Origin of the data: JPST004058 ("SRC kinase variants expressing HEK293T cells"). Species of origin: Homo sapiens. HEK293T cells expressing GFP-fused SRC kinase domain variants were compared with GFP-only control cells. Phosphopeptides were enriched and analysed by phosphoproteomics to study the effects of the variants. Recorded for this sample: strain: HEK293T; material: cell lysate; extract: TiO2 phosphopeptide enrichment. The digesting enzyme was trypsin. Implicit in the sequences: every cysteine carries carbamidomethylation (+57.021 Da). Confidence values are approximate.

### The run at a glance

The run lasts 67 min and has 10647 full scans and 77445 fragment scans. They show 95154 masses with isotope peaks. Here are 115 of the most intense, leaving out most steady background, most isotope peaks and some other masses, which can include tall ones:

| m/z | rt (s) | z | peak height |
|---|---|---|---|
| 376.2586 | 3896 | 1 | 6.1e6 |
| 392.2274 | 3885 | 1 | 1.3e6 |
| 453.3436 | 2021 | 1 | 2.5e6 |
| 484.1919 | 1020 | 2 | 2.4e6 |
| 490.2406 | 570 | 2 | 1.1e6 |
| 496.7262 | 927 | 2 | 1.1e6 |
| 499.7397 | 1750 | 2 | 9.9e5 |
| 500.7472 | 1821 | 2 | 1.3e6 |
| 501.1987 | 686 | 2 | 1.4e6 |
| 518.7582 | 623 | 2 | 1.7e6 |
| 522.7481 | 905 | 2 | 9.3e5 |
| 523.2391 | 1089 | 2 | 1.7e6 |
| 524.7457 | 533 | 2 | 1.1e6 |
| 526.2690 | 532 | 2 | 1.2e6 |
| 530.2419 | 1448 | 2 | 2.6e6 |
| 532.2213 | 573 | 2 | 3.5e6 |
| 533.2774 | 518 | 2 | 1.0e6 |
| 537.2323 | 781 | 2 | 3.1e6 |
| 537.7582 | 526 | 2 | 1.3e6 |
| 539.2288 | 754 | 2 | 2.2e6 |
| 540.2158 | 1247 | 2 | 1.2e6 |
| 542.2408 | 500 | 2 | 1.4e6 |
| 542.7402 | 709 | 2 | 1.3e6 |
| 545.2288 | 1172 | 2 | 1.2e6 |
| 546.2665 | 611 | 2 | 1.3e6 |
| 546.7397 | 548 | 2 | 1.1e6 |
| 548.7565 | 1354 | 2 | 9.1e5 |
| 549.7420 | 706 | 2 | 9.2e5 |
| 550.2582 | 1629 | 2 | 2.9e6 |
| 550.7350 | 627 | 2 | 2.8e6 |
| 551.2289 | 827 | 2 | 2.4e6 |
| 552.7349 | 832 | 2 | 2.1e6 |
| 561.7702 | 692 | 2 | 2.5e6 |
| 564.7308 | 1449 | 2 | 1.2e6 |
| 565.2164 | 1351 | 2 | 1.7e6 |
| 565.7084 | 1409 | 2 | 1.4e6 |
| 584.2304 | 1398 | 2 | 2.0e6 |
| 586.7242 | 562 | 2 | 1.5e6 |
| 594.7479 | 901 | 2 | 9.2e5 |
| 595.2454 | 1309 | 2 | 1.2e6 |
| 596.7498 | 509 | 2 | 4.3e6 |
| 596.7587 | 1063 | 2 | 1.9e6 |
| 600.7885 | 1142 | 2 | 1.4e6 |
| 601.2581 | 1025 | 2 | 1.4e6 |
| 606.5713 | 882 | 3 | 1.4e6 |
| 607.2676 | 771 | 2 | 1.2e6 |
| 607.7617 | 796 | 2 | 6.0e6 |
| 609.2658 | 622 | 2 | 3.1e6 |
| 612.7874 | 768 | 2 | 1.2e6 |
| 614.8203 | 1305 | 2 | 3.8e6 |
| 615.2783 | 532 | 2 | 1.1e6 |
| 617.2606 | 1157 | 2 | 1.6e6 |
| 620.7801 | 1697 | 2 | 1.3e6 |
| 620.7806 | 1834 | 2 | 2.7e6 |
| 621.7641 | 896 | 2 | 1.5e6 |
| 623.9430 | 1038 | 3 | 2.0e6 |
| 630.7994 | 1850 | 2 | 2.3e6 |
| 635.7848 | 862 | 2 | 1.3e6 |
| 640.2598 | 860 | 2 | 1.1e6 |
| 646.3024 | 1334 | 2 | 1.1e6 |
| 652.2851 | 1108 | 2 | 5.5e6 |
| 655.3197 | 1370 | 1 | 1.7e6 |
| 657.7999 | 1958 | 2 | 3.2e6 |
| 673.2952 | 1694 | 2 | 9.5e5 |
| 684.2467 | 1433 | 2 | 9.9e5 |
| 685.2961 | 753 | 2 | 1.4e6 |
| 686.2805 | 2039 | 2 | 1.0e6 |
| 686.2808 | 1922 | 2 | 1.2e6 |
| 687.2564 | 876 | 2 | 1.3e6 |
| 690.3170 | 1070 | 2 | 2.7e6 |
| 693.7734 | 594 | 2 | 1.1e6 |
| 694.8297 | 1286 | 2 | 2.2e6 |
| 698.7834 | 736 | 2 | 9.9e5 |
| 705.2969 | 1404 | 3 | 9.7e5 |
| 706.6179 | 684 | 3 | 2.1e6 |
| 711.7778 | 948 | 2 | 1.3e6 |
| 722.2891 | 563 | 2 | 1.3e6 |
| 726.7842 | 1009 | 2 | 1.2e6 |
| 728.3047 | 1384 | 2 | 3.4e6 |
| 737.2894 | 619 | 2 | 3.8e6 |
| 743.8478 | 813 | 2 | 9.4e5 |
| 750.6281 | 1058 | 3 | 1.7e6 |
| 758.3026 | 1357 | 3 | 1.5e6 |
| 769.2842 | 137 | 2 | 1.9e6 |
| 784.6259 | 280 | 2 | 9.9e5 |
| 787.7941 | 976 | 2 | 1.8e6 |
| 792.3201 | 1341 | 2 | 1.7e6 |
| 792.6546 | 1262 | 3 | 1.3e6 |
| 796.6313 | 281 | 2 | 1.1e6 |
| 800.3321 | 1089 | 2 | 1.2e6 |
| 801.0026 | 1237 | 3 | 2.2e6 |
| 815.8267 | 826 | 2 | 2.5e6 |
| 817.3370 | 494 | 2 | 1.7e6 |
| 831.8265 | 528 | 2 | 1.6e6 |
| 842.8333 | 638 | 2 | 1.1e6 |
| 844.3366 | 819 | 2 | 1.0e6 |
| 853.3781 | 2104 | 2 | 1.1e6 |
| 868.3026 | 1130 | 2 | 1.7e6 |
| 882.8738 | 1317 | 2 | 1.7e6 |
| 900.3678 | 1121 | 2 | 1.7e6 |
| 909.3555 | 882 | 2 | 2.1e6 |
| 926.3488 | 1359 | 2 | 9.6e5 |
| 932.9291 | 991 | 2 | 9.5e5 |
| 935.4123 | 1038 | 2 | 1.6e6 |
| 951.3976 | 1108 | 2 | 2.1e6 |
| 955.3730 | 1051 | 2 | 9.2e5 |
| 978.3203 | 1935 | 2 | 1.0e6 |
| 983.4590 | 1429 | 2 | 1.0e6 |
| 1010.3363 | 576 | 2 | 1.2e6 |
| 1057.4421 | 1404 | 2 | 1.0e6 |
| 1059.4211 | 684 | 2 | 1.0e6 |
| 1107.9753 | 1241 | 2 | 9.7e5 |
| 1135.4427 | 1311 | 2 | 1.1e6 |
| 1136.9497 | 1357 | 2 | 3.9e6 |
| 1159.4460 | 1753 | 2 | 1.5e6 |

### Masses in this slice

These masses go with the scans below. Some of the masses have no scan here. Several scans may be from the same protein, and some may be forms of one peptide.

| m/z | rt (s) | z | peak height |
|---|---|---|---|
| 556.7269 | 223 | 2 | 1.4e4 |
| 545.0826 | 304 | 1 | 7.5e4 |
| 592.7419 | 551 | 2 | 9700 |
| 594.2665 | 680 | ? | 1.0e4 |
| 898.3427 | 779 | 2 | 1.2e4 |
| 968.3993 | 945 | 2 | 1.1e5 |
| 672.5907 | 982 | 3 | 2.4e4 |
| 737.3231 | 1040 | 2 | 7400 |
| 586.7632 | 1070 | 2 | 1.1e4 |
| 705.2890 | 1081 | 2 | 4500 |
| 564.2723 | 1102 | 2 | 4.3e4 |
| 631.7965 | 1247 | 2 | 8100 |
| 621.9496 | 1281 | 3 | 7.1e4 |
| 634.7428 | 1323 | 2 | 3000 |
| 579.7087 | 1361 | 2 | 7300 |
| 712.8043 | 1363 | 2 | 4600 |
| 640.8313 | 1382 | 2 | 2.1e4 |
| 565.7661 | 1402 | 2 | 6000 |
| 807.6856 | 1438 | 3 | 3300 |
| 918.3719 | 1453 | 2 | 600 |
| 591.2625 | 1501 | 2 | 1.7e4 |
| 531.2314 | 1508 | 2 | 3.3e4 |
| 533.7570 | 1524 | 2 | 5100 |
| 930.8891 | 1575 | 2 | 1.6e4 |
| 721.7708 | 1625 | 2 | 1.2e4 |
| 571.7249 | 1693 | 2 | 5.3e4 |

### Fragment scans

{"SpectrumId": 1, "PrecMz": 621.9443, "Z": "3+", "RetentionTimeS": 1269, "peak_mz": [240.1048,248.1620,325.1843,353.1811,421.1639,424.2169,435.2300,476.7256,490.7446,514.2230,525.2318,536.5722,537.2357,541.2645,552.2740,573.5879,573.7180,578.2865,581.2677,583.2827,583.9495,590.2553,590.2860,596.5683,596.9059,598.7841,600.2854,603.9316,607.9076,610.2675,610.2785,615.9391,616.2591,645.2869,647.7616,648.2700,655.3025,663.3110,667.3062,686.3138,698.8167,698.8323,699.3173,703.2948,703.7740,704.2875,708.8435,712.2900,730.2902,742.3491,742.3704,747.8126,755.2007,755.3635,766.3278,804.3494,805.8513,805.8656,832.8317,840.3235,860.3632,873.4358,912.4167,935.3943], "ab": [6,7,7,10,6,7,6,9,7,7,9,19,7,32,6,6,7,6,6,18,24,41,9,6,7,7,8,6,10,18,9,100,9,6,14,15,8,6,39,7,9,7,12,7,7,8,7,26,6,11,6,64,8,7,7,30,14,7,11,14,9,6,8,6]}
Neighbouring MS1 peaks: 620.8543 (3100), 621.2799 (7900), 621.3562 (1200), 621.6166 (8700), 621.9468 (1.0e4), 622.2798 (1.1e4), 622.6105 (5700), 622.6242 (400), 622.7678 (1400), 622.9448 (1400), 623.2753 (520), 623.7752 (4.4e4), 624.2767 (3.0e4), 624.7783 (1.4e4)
Sequence: QQIAEDPELTHS[Phospho]SSNK
Confidence: 35%
Alternative assignments: QQIAEDPELTHSS[Phospho]SNK, 25%; QQIAEDPELTHSSS[Phospho]NK, 15%; QQIAEDPELT[Phospho]HSSSNK, 15%
Source protein: Ras-related protein Rab-23 (RAB23, Q9ULC3)
Identified fragments under the best match: 840.3235 [y7], 590.2553 [y10++], 712.2900 [y12++], 747.8126 [y13++], 804.3494 [y14++], 536.5722 [y14+++], 742.3491 [y7-H3PO4], 935.3943 [y8-H2O], 541.2645 [y10-H3PO4++], 598.7841 [y11-H3PO4++], 703.7740 [y12-NH3++], 698.8167 [y13-H3PO4++], 755.3635 [y14-H3PO4++], 353.1811 [b3-NH3], 424.2169 [b4-NH3], 552.2740 [b5-H2O], 667.3062 [b6-H2O], 615.9391 [prec-H2O+++], 699.3173 [y13-H3PO4++ M+1]

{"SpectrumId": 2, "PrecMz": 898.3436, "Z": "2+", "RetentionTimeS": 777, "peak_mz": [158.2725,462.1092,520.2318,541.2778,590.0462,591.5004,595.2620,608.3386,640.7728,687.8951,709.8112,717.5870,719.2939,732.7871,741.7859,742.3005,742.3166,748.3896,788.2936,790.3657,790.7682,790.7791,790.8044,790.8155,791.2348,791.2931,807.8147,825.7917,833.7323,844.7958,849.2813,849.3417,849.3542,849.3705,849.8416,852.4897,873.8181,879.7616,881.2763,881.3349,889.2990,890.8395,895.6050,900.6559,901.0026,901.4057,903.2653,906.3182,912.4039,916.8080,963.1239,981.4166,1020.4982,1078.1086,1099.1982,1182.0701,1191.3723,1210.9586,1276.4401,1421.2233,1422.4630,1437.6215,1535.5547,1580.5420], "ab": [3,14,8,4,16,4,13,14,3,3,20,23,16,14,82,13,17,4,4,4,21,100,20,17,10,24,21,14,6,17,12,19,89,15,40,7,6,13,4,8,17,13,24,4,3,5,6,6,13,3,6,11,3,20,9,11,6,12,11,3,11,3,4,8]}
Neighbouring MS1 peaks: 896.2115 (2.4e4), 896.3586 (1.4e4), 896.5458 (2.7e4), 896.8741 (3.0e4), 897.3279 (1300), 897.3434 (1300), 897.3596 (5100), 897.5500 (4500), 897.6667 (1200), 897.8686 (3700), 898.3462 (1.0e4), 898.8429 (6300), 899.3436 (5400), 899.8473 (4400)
Sequence: SKPPPTY[Phospho]ES[Phospho]EEEDK
Confidence: 55%
Alternative assignments: SKPPPT[Phospho]Y[Phospho]ESEEEDK, 5%
Source protein: Bromodomain-containing protein 4 (BRD4, O60885), if the peptide is right
Identified fragments under the best match: 520.2318 [y4], 1580.5420 [y12], 790.7791 [y12++], 608.3386 [b6], 1276.4401 [b10], 741.7859 [y12-H3PO4++], 849.3542 [prec-H3PO4++]

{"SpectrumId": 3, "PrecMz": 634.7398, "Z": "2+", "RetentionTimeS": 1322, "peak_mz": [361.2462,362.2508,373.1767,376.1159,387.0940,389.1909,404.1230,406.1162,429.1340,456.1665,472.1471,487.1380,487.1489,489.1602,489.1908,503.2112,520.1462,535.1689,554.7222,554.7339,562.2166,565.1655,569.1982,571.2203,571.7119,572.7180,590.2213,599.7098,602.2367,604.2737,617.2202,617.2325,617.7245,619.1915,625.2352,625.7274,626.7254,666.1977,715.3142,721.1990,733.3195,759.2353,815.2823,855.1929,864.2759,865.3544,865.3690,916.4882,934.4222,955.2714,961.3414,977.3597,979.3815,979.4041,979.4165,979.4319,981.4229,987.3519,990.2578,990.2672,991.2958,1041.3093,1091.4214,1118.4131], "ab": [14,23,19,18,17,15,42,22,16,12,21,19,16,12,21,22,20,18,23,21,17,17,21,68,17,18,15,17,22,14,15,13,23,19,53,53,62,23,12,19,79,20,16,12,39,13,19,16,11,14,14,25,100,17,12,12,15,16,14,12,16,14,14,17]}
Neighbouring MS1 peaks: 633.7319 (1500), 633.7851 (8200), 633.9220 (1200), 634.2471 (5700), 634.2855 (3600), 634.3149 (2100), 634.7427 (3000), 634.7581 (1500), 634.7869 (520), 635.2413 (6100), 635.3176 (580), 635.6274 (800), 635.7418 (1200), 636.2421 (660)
Sequence: CQDMEY[Phospho]TIK as its M+1 isotope
Confidence: 70%
Source protein: Angiomotin-like protein 1 (AMOTL1, Q8IY63), if the peptide is right
Identified fragments: 361.2462 [y3], 604.2737 [y4], 733.3195 [y5], 979.3815 [y7], 404.1230 [b3], 535.1689 [b4], 715.3142 [y5-H2O], 387.0940 [b3-NH3], 990.2672 [b7-H2O], 625.2352 [prec-H2O++], 625.7274 [prec-NH3++], 376.1159 [int(DME)]

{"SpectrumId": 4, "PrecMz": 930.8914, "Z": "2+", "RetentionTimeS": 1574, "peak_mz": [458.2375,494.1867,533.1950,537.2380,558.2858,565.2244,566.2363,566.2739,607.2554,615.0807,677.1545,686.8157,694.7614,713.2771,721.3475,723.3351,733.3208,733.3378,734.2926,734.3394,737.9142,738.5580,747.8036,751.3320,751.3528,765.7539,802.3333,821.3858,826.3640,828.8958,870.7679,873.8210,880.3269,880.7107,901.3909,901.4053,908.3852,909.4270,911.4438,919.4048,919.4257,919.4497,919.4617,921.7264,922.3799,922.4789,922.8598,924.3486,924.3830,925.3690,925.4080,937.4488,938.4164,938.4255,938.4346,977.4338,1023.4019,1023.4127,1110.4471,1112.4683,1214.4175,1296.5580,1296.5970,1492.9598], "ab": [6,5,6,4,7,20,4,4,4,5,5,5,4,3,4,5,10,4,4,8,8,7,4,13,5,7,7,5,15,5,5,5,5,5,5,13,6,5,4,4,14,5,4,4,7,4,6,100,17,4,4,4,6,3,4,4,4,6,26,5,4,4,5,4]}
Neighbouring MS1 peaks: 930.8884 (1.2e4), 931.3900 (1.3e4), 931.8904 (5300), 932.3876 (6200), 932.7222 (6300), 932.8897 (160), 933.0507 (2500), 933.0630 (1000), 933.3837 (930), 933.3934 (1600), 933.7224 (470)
Sequence: TDYNASVSVPDSS[Phospho]GPER
Confidence: 50%
Alternative assignments: TDYNASVSVPDS[Phospho]SGPER, 35%
Source protein: Heterogeneous nuclear ribonucleoprotein K (HNRNPK, P61978)
Identified fragments under the best match: 458.2375 [y4], 924.3486 [y8], 1023.4127 [y9], 1110.4471 [y10], 1296.5580 [y12], 494.1867 [b4], 565.2244 [b5], 751.3320 [b7], 826.3640 [y8-H3PO4], 733.3208 [b7-H2O], 734.2926 [b7-NH3], 919.4257 [b9-H2O], 723.3351 [a7], 922.3799 [prec-NH3++]

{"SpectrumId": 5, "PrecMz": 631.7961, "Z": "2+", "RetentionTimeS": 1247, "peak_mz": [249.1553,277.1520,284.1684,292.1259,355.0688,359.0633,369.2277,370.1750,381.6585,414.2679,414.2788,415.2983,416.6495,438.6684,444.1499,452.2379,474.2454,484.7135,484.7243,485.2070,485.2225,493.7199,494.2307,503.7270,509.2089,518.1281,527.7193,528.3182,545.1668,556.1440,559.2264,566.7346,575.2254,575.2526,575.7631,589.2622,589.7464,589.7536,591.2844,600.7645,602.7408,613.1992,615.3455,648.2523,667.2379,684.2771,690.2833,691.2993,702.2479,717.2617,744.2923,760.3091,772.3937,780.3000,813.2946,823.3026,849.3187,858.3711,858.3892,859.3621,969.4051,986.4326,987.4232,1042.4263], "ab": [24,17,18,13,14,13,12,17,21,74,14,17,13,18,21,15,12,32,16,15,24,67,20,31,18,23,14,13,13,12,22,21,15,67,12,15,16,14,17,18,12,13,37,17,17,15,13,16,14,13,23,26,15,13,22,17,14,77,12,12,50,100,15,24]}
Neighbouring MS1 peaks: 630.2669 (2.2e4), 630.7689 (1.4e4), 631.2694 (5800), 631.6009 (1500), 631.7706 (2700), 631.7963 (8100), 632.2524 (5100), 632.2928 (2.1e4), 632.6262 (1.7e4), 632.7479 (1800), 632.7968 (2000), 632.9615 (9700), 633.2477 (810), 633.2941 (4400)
Sequence: LYQY[Phospho]SNPAVK
Confidence: 99%
Source protein: Zinc finger and BTB domain-containing protein 40 (ZBTB40, Q9NUA8)
Identified fragments: 414.2679 [y4], 528.3182 [y5], 615.3455 [y6], 858.3711 [y7], 986.4326 [y8], 493.7199 [y8++], 575.2526 [y9++], 277.1520 [b2], 648.2523 [b4], 849.3187 [b6], 969.4051 [y8-NH3], 484.7135 [y8-H2O++], 485.2070 [y8-NH3++], 566.7346 [y9-NH3++], 717.2617 [b5-H2O], 249.1553 [a2]

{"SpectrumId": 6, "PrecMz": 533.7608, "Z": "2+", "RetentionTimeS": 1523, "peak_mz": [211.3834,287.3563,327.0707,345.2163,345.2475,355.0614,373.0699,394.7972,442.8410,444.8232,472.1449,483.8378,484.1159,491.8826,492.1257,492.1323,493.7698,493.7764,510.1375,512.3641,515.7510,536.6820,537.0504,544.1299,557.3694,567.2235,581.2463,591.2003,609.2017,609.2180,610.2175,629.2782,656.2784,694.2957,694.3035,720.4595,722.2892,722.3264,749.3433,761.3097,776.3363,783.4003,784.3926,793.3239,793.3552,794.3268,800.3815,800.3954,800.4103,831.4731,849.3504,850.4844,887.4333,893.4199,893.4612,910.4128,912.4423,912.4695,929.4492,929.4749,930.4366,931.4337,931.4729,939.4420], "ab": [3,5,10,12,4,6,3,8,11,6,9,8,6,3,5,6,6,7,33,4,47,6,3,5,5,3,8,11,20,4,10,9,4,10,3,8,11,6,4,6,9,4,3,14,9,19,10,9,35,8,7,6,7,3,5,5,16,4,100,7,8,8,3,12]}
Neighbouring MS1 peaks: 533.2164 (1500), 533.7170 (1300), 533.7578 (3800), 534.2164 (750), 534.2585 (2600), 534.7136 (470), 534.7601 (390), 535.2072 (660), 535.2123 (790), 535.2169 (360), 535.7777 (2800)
Sequence: HEY[Phospho]VLAVR
Confidence: 99%
Source protein: Transcriptional regulator ATRX (ATRX, P46100)
Identified fragments: 557.3694 [y5], 800.4103 [y6], 929.4492 [y7], 510.1375 [b3], 609.2017 [b4], 722.2892 [b5], 793.3239 [b6], 492.1257 [b3-H2O], 591.2003 [b4-H2O], 694.2957 [a5], 472.1449 [int(EY[Phospho]V)]

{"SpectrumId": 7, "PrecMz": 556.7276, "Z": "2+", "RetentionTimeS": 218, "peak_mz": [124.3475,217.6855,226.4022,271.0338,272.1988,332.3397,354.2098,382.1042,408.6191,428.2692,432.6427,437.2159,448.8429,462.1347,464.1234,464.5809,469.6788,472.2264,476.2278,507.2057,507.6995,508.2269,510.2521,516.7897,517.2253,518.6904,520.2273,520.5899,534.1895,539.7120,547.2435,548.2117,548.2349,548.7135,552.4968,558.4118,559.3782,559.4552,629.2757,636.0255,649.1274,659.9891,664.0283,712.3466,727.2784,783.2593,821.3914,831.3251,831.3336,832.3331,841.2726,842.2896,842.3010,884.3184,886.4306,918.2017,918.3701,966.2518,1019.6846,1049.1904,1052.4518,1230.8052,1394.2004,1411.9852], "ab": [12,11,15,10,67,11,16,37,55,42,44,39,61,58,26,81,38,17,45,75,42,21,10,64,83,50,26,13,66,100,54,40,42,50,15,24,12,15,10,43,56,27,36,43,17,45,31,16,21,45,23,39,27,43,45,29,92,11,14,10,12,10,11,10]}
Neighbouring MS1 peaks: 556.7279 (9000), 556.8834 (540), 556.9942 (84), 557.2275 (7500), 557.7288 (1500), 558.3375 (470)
Sequence: GHSCY[Phospho]RPR
Confidence: 90%
Source protein: Small ribosomal subunit protein eS6 (RPS6, P62753)
Identified fragments: 428.2692 [y3], 831.3336 [y5], 918.3701 [y6], 841.2726 [b6], 469.6788 [b7++], 548.2117 [prec-NH3++], 548.7135 [prec-NH3++ M+1]

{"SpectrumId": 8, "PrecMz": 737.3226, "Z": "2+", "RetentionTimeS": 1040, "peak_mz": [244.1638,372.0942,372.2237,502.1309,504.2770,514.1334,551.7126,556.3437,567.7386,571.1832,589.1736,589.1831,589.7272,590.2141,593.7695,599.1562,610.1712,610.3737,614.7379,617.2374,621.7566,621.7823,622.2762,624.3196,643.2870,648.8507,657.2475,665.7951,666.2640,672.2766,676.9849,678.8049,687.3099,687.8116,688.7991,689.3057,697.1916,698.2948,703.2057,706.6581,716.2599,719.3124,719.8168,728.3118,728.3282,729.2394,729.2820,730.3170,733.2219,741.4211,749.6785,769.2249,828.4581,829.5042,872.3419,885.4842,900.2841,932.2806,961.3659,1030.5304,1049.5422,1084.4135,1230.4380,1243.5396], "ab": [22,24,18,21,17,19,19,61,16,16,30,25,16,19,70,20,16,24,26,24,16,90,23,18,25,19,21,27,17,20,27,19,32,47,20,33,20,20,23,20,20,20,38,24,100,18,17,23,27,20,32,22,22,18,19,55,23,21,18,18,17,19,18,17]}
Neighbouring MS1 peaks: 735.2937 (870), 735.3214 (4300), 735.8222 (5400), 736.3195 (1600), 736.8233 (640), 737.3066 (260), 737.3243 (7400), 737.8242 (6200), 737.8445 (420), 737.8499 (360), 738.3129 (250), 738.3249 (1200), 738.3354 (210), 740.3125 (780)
Sequence: GSSGGY[Phospho]GSGGAALQPK
Confidence: 70%
Alternative assignments: GSS[Phospho]GGYGSGGAALQPK, 10%; GS[Phospho]SGGYGSGGAALQPK, 5%
Source protein: WAS/WASL-interacting protein family member 2 (WIPF2, Q8TF74)
Identified fragments under the best match: 244.1638 [y2], 372.2237 [y3], 556.3437 [y5], 741.4211 [y8], 828.4581 [y9], 885.4842 [y10], 621.7823 [y13++], 589.1736 [b6], 733.2219 [b8], 900.2841 [b11-H2O], 1084.4135 [b13-H2O], 728.3118 [prec-H2O++]

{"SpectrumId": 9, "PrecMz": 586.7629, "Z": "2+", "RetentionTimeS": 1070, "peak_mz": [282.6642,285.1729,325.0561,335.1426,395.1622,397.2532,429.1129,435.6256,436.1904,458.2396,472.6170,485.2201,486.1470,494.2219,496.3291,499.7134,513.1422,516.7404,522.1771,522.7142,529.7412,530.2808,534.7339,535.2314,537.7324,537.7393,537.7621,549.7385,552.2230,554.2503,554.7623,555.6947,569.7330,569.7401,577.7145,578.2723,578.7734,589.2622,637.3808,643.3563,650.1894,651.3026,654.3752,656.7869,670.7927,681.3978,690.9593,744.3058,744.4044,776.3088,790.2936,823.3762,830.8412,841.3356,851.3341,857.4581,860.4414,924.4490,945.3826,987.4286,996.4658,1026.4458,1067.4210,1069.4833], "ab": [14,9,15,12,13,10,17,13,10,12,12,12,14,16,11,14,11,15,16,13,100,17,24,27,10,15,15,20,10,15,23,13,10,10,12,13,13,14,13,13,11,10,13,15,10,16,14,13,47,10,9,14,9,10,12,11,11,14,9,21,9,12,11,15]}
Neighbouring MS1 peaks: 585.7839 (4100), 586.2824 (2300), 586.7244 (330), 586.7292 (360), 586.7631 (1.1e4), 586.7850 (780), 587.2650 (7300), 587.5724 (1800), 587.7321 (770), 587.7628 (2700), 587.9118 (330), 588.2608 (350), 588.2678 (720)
Sequence: NAY[Phospho]TM[Oxidation]VLHK
Confidence: 99%
Source protein: Cullin-3 (CUL3, Q13618)
Identified fragments: 397.2532 [y3], 496.3291 [y4], 643.3563 [y5], 744.4044 [y6], 987.4286 [y7], 494.2219 [y7++], 529.7412 [y8++], 429.1129 [b3], 485.2201 [y7-H2O++], 513.1422 [b4-NH3], 554.7623 [prec-CH4SO++]

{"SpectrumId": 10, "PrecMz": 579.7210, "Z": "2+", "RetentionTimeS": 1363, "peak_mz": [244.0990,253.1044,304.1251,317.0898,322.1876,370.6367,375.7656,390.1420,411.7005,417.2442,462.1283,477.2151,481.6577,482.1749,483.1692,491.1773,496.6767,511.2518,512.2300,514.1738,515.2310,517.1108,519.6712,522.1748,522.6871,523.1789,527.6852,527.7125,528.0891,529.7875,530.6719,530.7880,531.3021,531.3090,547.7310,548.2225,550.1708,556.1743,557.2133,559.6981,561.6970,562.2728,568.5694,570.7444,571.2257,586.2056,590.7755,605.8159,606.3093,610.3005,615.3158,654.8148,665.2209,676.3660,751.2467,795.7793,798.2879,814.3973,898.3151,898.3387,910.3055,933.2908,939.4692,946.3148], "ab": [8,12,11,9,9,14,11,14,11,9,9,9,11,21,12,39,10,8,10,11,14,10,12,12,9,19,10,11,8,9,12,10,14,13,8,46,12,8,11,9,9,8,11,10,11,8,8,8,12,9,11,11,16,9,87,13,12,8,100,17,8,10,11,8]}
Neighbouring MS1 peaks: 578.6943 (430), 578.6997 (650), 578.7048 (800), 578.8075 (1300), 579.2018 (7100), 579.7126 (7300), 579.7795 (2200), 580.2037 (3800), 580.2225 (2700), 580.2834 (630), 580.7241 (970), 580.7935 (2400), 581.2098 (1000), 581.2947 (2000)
Sequence: LM[Oxidation]FSNCY[Phospho]K
Confidence: 99%
Source protein: Bromodomain-containing protein 4 (BRD4, O60885) (or a close relative)
Identified fragments: 390.1420 [y2], 550.1708 [y3], 751.2467 [y5], 898.3151 [y6], 523.1789 [y7++], 491.1773 [y7-CH4SO++], 514.1738 [y7-H2O++], 477.2151 [b4-H2O]

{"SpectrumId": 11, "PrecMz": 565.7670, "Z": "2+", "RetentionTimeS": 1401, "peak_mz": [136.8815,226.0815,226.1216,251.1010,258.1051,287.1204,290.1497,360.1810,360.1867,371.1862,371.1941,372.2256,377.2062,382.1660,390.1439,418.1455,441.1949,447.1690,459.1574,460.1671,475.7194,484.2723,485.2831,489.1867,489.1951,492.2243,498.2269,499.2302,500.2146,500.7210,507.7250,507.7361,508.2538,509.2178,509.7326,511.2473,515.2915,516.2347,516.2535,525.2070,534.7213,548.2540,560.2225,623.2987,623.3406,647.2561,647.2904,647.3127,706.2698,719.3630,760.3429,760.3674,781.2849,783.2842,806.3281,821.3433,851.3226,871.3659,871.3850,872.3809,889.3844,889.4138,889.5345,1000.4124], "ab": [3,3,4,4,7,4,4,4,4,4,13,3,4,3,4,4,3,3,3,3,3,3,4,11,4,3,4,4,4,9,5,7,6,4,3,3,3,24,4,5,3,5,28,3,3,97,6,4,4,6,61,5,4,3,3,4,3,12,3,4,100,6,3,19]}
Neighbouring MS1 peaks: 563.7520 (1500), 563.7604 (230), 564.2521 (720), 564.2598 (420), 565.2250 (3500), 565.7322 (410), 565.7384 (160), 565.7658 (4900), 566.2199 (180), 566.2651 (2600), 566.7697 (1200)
Sequence: LQELSAAY[Phospho]R
Confidence: 99%
Source protein: mRNA (2'-O-methyladenosine-N(6)-)-methyltransferase (PCIF1, Q9H4Z3)
Identified fragments: 418.1455 [y2], 489.1867 [y3], 560.2225 [y4], 647.2561 [y5], 760.3429 [y6], 889.3844 [y7], 509.2178 [y8++], 371.1941 [b3], 484.2723 [b4], 871.3659 [y7-H2O], 1000.4124 [y8-NH3], 500.2146 [y8-H2O++]

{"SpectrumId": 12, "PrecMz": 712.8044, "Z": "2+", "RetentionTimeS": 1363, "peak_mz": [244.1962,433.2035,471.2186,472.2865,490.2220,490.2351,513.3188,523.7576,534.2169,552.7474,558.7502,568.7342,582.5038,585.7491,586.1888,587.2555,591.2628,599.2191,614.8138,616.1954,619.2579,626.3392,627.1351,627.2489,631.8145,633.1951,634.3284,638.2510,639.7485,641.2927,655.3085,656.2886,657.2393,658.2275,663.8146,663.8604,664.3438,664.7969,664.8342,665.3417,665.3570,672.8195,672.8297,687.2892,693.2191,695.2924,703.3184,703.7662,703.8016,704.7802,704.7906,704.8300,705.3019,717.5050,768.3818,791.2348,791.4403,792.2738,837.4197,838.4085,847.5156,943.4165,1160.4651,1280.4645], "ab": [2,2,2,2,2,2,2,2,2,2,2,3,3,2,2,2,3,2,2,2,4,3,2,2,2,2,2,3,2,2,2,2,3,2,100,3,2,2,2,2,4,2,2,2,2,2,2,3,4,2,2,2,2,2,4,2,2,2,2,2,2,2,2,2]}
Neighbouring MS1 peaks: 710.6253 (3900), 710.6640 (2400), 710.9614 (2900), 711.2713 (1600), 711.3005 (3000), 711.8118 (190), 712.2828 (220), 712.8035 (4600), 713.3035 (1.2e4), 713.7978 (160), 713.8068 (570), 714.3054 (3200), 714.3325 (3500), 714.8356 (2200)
Sequence: GY[Phospho]VVRIS[Phospho]GGNDK
Confidence: 90%
Source protein: Small ribosomal subunit protein eS6 (RPS6, P62753)
Identified fragments: 433.2035 [y4], 490.2220 [y5], 655.3085 [b5], 768.3818 [b6], 639.7485 [b11++], 663.8146 [prec-H3PO4++], 703.8016 [prec-H2O++]

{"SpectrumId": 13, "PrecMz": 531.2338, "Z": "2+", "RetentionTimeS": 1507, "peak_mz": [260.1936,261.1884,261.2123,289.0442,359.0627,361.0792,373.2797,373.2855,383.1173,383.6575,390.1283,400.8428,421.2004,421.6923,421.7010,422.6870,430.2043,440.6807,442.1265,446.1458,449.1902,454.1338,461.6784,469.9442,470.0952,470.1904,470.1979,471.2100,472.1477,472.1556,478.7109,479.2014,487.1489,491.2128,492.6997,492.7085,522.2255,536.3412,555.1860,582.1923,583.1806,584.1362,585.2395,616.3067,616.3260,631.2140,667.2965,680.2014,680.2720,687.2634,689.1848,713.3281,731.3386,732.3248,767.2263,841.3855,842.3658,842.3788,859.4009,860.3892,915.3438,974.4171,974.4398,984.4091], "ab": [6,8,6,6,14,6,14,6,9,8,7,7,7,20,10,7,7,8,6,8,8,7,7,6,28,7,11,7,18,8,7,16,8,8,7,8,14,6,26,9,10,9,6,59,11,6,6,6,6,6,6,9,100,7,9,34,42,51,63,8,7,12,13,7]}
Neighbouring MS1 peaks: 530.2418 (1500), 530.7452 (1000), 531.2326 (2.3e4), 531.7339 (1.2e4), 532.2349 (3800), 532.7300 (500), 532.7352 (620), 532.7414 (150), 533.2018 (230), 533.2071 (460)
Sequence: SDQDY[Phospho]ILK
Confidence: 99%
Source protein: Proliferation-associated protein 2G4 (PA2G4, Q9UQ80)
Identified fragments: 260.1936 [y2], 373.2797 [y3], 616.3067 [y4], 731.3386 [y5], 859.4009 [y6], 430.2043 [y6++], 974.4171 [y7], 446.1458 [b4], 689.1848 [b5], 915.3438 [b7], 713.3281 [y5-H2O], 841.3855 [y6-H2O], 842.3658 [y6-NH3], 421.2004 [y6-H2O++], 421.6923 [y6-NH3++], 478.7109 [y7-H2O++], 479.2014 [y7-NH3++], 522.2255 [prec-H2O++], 359.0627 [int(DY[Phospho])], 472.1477 [int(DY[Phospho]I)]

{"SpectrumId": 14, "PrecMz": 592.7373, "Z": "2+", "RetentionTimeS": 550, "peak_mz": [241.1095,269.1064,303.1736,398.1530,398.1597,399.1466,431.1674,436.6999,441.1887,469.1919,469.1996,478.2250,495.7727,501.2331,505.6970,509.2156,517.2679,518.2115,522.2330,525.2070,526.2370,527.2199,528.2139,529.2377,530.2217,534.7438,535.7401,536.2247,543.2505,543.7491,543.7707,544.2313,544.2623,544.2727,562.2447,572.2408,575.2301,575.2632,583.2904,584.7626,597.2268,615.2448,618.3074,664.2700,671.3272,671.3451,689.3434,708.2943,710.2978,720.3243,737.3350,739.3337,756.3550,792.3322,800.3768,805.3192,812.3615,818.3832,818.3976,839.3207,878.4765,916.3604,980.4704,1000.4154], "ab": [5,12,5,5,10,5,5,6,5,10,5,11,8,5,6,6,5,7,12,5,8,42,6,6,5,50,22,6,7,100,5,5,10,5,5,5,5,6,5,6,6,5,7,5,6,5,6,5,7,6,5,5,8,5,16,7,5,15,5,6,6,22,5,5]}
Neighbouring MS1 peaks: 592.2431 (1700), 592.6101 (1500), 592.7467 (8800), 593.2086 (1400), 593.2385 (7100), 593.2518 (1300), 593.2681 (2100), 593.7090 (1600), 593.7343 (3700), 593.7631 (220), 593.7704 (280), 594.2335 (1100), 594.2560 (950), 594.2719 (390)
Sequence: MHEATSAET[Phospho]K
Confidence: 80%
Alternative assignments: MHEATS[Phospho]AETK, 20%
Source protein: Ubiquitin carboxyl-terminal hydrolase 28 (USP28, Q96RU2)
Identified fragments under the best match: 528.2139 [y4], 615.2448 [y5], 916.3604 [y8], 527.2199 [y9++], 269.1064 [b2], 398.1530 [b3], 469.1919 [b4], 517.2679 [y5-H3PO4], 597.2268 [y5-H2O], 618.3074 [y6-H3PO4], 689.3434 [y7-H3PO4], 818.3976 [y8-H3PO4], 478.2250 [y9-H3PO4++], 518.2115 [y9-H2O++], 710.2978 [b7-H2O], 241.1095 [a2], 543.7491 [prec-H3PO4++]

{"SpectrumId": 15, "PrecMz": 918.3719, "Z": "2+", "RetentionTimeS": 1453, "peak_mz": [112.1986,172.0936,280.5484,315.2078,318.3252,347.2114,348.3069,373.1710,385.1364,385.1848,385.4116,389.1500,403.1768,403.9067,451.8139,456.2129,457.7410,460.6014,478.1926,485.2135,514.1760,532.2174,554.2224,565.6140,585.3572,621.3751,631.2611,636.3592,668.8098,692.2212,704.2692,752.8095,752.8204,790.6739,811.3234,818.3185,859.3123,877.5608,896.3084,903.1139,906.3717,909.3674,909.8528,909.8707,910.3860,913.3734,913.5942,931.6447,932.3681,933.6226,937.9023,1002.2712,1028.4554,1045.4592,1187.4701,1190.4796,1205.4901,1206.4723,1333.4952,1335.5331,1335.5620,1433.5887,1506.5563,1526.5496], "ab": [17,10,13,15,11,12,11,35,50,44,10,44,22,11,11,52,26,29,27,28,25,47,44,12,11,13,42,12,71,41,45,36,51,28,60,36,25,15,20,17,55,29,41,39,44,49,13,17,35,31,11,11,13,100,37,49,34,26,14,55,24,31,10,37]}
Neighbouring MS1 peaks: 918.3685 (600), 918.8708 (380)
Sequence: ESDAVECLNY[Phospho]QHYK
Confidence: 50%
Alternative assignments: ESDAVECLNYQHY[Phospho]K, 45%
Source protein: Heterogeneous nuclear ribonucleoprotein K (HNRNPK, P61978)
Identified fragments under the best match: 818.3185 [y5], 932.3681 [y6], 1045.4592 [y7], 1205.4901 [y8], 1433.5887 [y10], 752.8204 [y11++], 631.2611 [b6], 1526.5496 [b12], 385.1364 [b4-H2O], 909.3674 [prec-H2O++], 909.8528 [prec-NH3++], 373.1710 [int(SDAV)], 389.1500 [int(VEC)], 909.8707 [prec-H2O++ M+1]

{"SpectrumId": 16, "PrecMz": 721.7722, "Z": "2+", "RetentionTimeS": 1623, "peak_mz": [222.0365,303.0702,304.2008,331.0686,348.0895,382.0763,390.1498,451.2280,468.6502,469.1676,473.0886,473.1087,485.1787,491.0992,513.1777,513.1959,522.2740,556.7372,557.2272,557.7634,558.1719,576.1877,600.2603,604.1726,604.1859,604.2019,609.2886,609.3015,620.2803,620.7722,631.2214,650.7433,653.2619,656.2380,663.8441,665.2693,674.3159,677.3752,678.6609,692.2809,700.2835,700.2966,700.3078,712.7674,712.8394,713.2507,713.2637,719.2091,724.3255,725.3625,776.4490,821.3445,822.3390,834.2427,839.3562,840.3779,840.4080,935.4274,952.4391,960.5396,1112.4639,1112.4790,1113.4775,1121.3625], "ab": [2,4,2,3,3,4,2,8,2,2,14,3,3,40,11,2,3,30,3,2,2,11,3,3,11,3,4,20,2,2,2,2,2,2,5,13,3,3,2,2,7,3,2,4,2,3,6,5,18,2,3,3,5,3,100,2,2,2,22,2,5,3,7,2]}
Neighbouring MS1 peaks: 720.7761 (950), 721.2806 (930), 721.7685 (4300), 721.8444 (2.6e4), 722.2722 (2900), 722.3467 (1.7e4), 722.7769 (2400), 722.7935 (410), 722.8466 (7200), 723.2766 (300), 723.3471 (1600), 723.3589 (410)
Sequence: Y[Phospho]SCIDDSAFER
Confidence: 99%
Source protein: mRNA (2'-O-methyladenosine-N(6)-)-methyltransferase (PCIF1, Q9H4Z3)
Identified fragments: 451.2280 [y3], 522.2740 [y4], 609.3015 [y5], 724.3255 [y6], 839.3562 [y7], 952.4391 [y8], 1112.4639 [y9], 556.7372 [y9++], 600.2603 [y10++], 331.0686 [b2], 491.0992 [b3], 604.1859 [b4], 719.2091 [b5], 834.2427 [b6], 821.3445 [y7-H2O], 822.3390 [y7-NH3], 935.4274 [y8-NH3], 473.0886 [b3-H2O], 1121.3625 [b9-H2O], 303.0702 [a2], 576.1877 [a4], 712.7674 [prec-H2O++], 713.2507 [prec-NH3++], 713.2637 [prec-H2O++ M+1]

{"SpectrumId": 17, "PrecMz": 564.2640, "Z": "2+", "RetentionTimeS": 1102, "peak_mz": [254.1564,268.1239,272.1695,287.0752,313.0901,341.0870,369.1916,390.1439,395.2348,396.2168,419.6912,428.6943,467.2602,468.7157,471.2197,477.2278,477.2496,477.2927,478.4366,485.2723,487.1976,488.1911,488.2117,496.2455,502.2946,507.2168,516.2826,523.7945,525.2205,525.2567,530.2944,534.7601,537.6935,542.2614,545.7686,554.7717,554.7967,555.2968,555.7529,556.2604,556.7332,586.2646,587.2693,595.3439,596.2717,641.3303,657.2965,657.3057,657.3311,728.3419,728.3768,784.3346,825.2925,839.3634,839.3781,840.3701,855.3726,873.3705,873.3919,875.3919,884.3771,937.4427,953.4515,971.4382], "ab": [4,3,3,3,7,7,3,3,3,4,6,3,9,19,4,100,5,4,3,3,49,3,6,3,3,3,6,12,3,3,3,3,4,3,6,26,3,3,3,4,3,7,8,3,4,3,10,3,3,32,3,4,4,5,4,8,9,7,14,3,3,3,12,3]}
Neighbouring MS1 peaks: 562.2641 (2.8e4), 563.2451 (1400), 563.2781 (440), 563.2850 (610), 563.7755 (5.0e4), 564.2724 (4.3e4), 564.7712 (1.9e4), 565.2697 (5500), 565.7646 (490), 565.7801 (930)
Sequence: SSPQAAVPY[Phospho]K
Confidence: 99%
Source protein: Activity-dependent neuroprotector homeobox protein (ADNP, Q9H2P0)
Identified fragments: 390.1439 [y2], 487.1976 [y3], 586.2646 [y4], 657.2965 [y5], 728.3419 [y6], 428.6943 [y7++], 953.4515 [y8], 477.2278 [y8++], 471.2197 [b5], 542.2614 [b6], 641.3303 [b7], 839.3634 [y7-NH3], 468.7157 [y8-NH3++], 525.2205 [b6-NH3], 555.7529 [prec-NH3++], 467.2602 [int(PQAAV)]

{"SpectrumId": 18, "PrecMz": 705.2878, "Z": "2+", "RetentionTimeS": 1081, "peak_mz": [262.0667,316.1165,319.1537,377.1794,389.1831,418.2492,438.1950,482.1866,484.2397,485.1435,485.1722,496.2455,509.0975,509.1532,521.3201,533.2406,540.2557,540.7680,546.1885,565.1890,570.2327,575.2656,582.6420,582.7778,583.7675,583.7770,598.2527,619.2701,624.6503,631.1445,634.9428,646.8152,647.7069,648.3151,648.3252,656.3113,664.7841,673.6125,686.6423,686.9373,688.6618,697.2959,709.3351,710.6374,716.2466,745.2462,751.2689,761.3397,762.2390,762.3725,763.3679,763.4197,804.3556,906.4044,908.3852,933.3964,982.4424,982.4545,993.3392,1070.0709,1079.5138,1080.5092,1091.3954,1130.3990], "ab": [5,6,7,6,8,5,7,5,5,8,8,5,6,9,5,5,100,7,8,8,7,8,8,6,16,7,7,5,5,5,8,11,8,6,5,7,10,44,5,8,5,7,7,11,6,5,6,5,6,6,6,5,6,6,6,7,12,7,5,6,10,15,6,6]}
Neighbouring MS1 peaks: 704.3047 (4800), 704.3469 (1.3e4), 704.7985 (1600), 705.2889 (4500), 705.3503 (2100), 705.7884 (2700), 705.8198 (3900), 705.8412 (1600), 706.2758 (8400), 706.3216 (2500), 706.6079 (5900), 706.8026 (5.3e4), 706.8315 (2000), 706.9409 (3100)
Sequence: Y[Phospho]SPGYNTEVGDK
Confidence: 80%
Alternative assignments: YS[Phospho]PGYNTEVGDK, 20%
Source protein: NADH dehydrogenase [ubiquinone] 1 alpha subcomplex subunit 10, mitochondrial (NDUFA10, O95299)
Identified fragments under the best match: 648.3151 [y6], 762.3725 [y7], 982.4424 [y9], 1079.5138 [y10], 540.2557 [y10++], 583.7675 [y11++], 485.1435 [b4], 762.2390 [b6], 1091.3954 [b9], 908.3852 [y8-NH3], 575.2656 [y11-NH3++], 1130.3990 [b10-H2O]

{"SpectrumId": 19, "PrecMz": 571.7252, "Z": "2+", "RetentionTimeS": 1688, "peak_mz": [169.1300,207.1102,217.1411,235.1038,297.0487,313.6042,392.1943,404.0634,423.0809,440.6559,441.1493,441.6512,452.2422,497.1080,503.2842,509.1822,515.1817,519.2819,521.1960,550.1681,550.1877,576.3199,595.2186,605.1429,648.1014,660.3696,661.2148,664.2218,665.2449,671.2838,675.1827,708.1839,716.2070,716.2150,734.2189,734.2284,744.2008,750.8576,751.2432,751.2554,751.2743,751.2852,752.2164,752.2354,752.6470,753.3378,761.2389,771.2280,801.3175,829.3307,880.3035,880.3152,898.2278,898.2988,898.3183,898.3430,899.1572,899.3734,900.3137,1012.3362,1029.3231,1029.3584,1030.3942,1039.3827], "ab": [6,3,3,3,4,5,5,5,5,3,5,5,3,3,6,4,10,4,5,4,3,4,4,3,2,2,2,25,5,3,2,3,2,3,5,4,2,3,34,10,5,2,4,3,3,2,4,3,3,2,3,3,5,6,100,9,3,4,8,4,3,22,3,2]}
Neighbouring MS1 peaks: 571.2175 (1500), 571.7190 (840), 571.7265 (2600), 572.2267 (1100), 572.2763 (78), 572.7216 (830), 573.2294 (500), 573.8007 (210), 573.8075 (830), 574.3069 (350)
Compared with scan 10, this peptide measures about 15.99 Da lighter. Shared peaks include that scan's y3, y5 and y6. Shifted by that mass, divided by the ion's charge: scan 10's y7++ to 515.1817.
Sequence: LMFSNCY[Phospho]K
Confidence: 99%
Source protein: Bromodomain-containing protein 4 (BRD4, O60885) (or a close relative)
Identified fragments: 550.1681 [y3], 664.2218 [y4], 751.2432 [y5], 898.3183 [y6], 1029.3584 [y7], 515.1817 [y7++], 392.1943 [b3], 734.2189 [y5-NH3], 880.3035 [y6-H2O], 440.6559 [y6-H2O++], 441.1493 [y6-NH3++], 1012.3362 [y7-NH3], 217.1411 [a2], 509.1822 [int(FSNC)], 605.1429 [int(SNCY[Phospho])], 441.6512 [y6-NH3++ M+1]

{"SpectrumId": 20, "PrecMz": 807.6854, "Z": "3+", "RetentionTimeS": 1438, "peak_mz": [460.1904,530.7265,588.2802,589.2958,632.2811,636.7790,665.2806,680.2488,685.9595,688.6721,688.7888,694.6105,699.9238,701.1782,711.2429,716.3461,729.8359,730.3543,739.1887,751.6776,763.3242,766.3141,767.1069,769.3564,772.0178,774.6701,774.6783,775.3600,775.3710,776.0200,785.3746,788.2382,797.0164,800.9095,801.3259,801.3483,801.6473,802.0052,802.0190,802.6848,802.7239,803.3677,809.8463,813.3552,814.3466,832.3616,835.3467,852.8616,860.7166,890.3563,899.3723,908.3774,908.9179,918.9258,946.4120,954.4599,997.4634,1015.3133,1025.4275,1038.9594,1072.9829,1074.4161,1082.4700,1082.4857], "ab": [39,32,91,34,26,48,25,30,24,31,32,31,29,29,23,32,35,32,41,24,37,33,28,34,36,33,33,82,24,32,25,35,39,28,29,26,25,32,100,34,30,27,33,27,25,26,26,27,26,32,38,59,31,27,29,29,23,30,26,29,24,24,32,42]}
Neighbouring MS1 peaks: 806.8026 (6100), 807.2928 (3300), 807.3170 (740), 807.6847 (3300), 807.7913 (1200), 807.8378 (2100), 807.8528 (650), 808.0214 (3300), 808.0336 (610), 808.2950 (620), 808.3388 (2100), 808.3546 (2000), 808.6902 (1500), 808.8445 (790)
Sequence: EEASLLSHSPGTS[Phospho]NQSQPCSPK
Confidence: 40%
Alternative assignments: EEASLLSHSPGTSNQS[Phospho]QPCSPK, 10%; EEASLLSHSPGT[Phospho]SNQSQPCSPK, 10%; EEASLLSHS[Phospho]PGTSNQSQPCSPK, 5%
Source protein: mRNA (2'-O-methyladenosine-N(6)-)-methyltransferase (PCIF1, Q9H4Z3), if the peptide is right
Identified fragments under the best match: 588.2802 [y5], 716.3461 [y6], 803.3677 [y7], 946.4120 [y17++], 730.3543 [b7], 954.4599 [b9], 688.7888 [b13++], 809.8463 [b15++], 785.3746 [y7-H2O], 636.7790 [y12-H3PO4++], 997.4634 [y19-H3PO4++], 1072.9829 [y20-H2O++], 801.3259 [b15-NH3++], 908.3774 [b17-H2O++], 802.0052 [prec-NH3+++]

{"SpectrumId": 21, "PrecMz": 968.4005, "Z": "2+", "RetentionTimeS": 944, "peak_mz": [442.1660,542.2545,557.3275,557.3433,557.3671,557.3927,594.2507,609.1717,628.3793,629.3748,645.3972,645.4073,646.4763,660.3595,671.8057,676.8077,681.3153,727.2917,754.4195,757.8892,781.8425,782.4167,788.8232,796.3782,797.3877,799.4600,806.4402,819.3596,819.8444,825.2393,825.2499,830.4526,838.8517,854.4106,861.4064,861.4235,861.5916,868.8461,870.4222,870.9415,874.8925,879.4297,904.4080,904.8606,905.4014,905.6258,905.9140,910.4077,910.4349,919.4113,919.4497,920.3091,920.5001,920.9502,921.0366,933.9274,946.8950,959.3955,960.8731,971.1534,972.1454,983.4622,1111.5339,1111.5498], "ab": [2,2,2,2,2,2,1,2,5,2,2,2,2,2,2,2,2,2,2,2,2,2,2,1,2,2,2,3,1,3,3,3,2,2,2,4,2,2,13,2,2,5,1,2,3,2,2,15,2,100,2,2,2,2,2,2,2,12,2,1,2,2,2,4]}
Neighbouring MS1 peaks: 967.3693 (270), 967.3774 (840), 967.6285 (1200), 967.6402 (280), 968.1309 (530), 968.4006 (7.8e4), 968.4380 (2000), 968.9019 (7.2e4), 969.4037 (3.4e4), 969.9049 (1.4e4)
Sequence: LSSLRAS[Phospho]TSKSES[Phospho]S[Phospho]QK
Confidence: 25%
Alternative assignments: LSSLRAST[Phospho]SKSES[Phospho]S[Phospho]QK, 5%; LSSLRAS[Phospho]TSKS[Phospho]ESS[Phospho]QK, 5%; LSSLRASTS[Phospho]KSES[Phospho]S[Phospho]QK, 5%
Source protein: Small ribosomal subunit protein eS6 (RPS6, P62753), if the peptide is right
Identified fragments under the best match: 442.1660 [y3], 609.1717 [y4], 825.2393 [y6], 557.3433 [b5], 628.3793 [b6], 983.4622 [b9], 1111.5498 [b10], 819.3596 [y14-H3PO4++], 919.4113 [prec-H3PO4++], 959.3955 [prec-H2O++]

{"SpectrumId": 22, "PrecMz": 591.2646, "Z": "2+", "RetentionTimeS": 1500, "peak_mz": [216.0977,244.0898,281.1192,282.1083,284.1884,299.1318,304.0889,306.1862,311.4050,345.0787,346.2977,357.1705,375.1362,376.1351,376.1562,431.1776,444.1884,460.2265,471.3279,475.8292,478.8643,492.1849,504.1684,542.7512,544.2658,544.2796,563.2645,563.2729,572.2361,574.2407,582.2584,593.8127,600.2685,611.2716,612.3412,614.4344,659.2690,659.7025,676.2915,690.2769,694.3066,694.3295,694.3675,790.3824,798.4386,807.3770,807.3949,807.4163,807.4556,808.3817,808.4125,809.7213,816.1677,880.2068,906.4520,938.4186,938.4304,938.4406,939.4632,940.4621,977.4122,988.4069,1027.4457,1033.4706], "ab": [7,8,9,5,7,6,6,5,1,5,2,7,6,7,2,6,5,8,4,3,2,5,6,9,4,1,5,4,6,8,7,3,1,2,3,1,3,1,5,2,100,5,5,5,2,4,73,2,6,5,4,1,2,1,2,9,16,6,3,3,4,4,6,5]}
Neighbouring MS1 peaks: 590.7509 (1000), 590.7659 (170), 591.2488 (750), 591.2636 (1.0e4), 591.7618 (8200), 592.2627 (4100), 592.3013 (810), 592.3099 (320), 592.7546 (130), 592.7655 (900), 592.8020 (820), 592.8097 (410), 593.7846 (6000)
Sequence: GDAMIMEETGK
Confidence: 90%
Source protein: Proliferation-associated protein 2G4 (PA2G4, Q9UQ80)
Identified fragments: 563.2645 [y5], 694.3066 [y6], 807.3949 [y7], 938.4304 [y8], 244.0898 [b3], 375.1362 [b4], 676.2915 [y6-H2O], 216.0977 [a3], 582.2584 [prec-H2O++]

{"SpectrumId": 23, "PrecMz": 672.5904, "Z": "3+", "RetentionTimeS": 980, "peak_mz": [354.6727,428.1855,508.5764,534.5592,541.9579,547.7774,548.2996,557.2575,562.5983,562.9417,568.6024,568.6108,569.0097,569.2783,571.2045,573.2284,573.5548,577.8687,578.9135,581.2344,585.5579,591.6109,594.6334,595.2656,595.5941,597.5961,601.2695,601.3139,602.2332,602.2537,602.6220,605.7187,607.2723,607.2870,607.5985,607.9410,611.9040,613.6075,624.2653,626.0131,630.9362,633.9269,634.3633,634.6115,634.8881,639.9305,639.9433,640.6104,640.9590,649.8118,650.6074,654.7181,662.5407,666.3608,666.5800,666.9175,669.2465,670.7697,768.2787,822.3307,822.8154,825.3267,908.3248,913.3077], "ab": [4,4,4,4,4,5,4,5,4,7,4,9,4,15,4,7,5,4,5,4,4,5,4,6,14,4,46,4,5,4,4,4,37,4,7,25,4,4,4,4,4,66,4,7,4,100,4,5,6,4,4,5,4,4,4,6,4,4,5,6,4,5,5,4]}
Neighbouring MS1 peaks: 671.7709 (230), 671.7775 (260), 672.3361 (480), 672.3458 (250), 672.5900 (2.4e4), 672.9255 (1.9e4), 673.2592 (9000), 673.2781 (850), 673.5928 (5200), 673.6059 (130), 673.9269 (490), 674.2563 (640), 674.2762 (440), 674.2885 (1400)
Sequence: none found

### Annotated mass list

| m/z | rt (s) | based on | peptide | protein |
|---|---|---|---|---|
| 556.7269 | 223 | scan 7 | GHSCY[Phospho]RPR | RPS6 |
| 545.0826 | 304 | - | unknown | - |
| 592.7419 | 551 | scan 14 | MHEATSAET[Phospho]K (site uncertain) | USP28 |
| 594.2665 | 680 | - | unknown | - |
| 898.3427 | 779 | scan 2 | SKPPPTY[Phospho]ES[Phospho]EEEDK (uncertain) | BRD4, if the peptide is right |
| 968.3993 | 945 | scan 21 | LSSLRAS[Phospho]TSKSES[Phospho]S[Phospho]QK (only a guess) | RPS6, if the peptide is right |
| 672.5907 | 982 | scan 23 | unknown | - |
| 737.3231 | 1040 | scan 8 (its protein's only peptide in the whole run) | GSSGGY[Phospho]GSGGAALQPK (site uncertain) | WIPF2 (rests on one peptide) |
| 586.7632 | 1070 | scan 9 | NAY[Phospho]TM[Oxidation]VLHK | CUL3 |
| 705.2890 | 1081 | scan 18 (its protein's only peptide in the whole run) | Y[Phospho]SPGYNTEVGDK (site uncertain) | NDUFA10 (rests on one peptide) |
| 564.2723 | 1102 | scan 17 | SSPQAAVPY[Phospho]K | ADNP |
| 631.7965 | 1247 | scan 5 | LYQY[Phospho]SNPAVK | ZBTB40 |
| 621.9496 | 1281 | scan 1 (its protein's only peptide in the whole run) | QQIAEDPELTHS[Phospho]SSNK (site uncertain) | RAB23 (rests on one peptide) |
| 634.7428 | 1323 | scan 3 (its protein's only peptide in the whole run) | CQDMEY[Phospho]TIK as its M+1 isotope (uncertain) | AMOTL1, if the peptide is right (rests on one peptide) |
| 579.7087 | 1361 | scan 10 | LM[Oxidation]FSNCY[Phospho]K | BRD4 (or a close relative) |
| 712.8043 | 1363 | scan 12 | GY[Phospho]VVRIS[Phospho]GGNDK | RPS6 |
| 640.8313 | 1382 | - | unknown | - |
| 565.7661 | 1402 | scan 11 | LQELSAAY[Phospho]R | PCIF1 |
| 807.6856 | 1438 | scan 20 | EEASLLSHSPGTS[Phospho]NQSQPCSPK (only a guess) | PCIF1, if the peptide is right |
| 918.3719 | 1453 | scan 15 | ESDAVECLNY[Phospho]QHYK (site uncertain) | HNRNPK |
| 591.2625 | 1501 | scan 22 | GDAMIMEETGK | PA2G4 |
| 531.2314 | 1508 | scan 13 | SDQDY[Phospho]ILK | PA2G4 |
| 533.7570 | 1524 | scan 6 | HEY[Phospho]VLAVR | ATRX |
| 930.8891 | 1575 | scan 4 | TDYNASVSVPDSS[Phospho]GPER (site uncertain) | HNRNPK |
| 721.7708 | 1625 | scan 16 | Y[Phospho]SCIDDSAFER | PCIF1 |
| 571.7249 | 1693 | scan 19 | LMFSNCY[Phospho]K | BRD4 (or a close relative) |

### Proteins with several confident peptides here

- Scans 4 and 15: 2 peptides of Heterogeneous nuclear ribonucleoprotein K (HNRNPK, P61978). These scans cover residues 70-86 and 126-139 of its 463 residues.
- Scans 7 and 12: 2 peptides of Small ribosomal subunit protein eS6 (RPS6, P62753). These scans cover residues 47-58 and 80-87 of its 249 residues. Scan 21 may belong here too.
- Scans 11 and 16: 2 peptides of mRNA (2'-O-methyladenosine-N(6)-)-methyltransferase (PCIF1, Q9H4Z3). These scans cover residues 453-463 and 660-668 of its 704 residues. Scan 20 may belong here too.
- Scans 13 and 22: 2 peptides of Proliferation-associated protein 2G4 (PA2G4, Q9UQ80). These scans cover residues 52-62 and 94-101 of its 394 residues.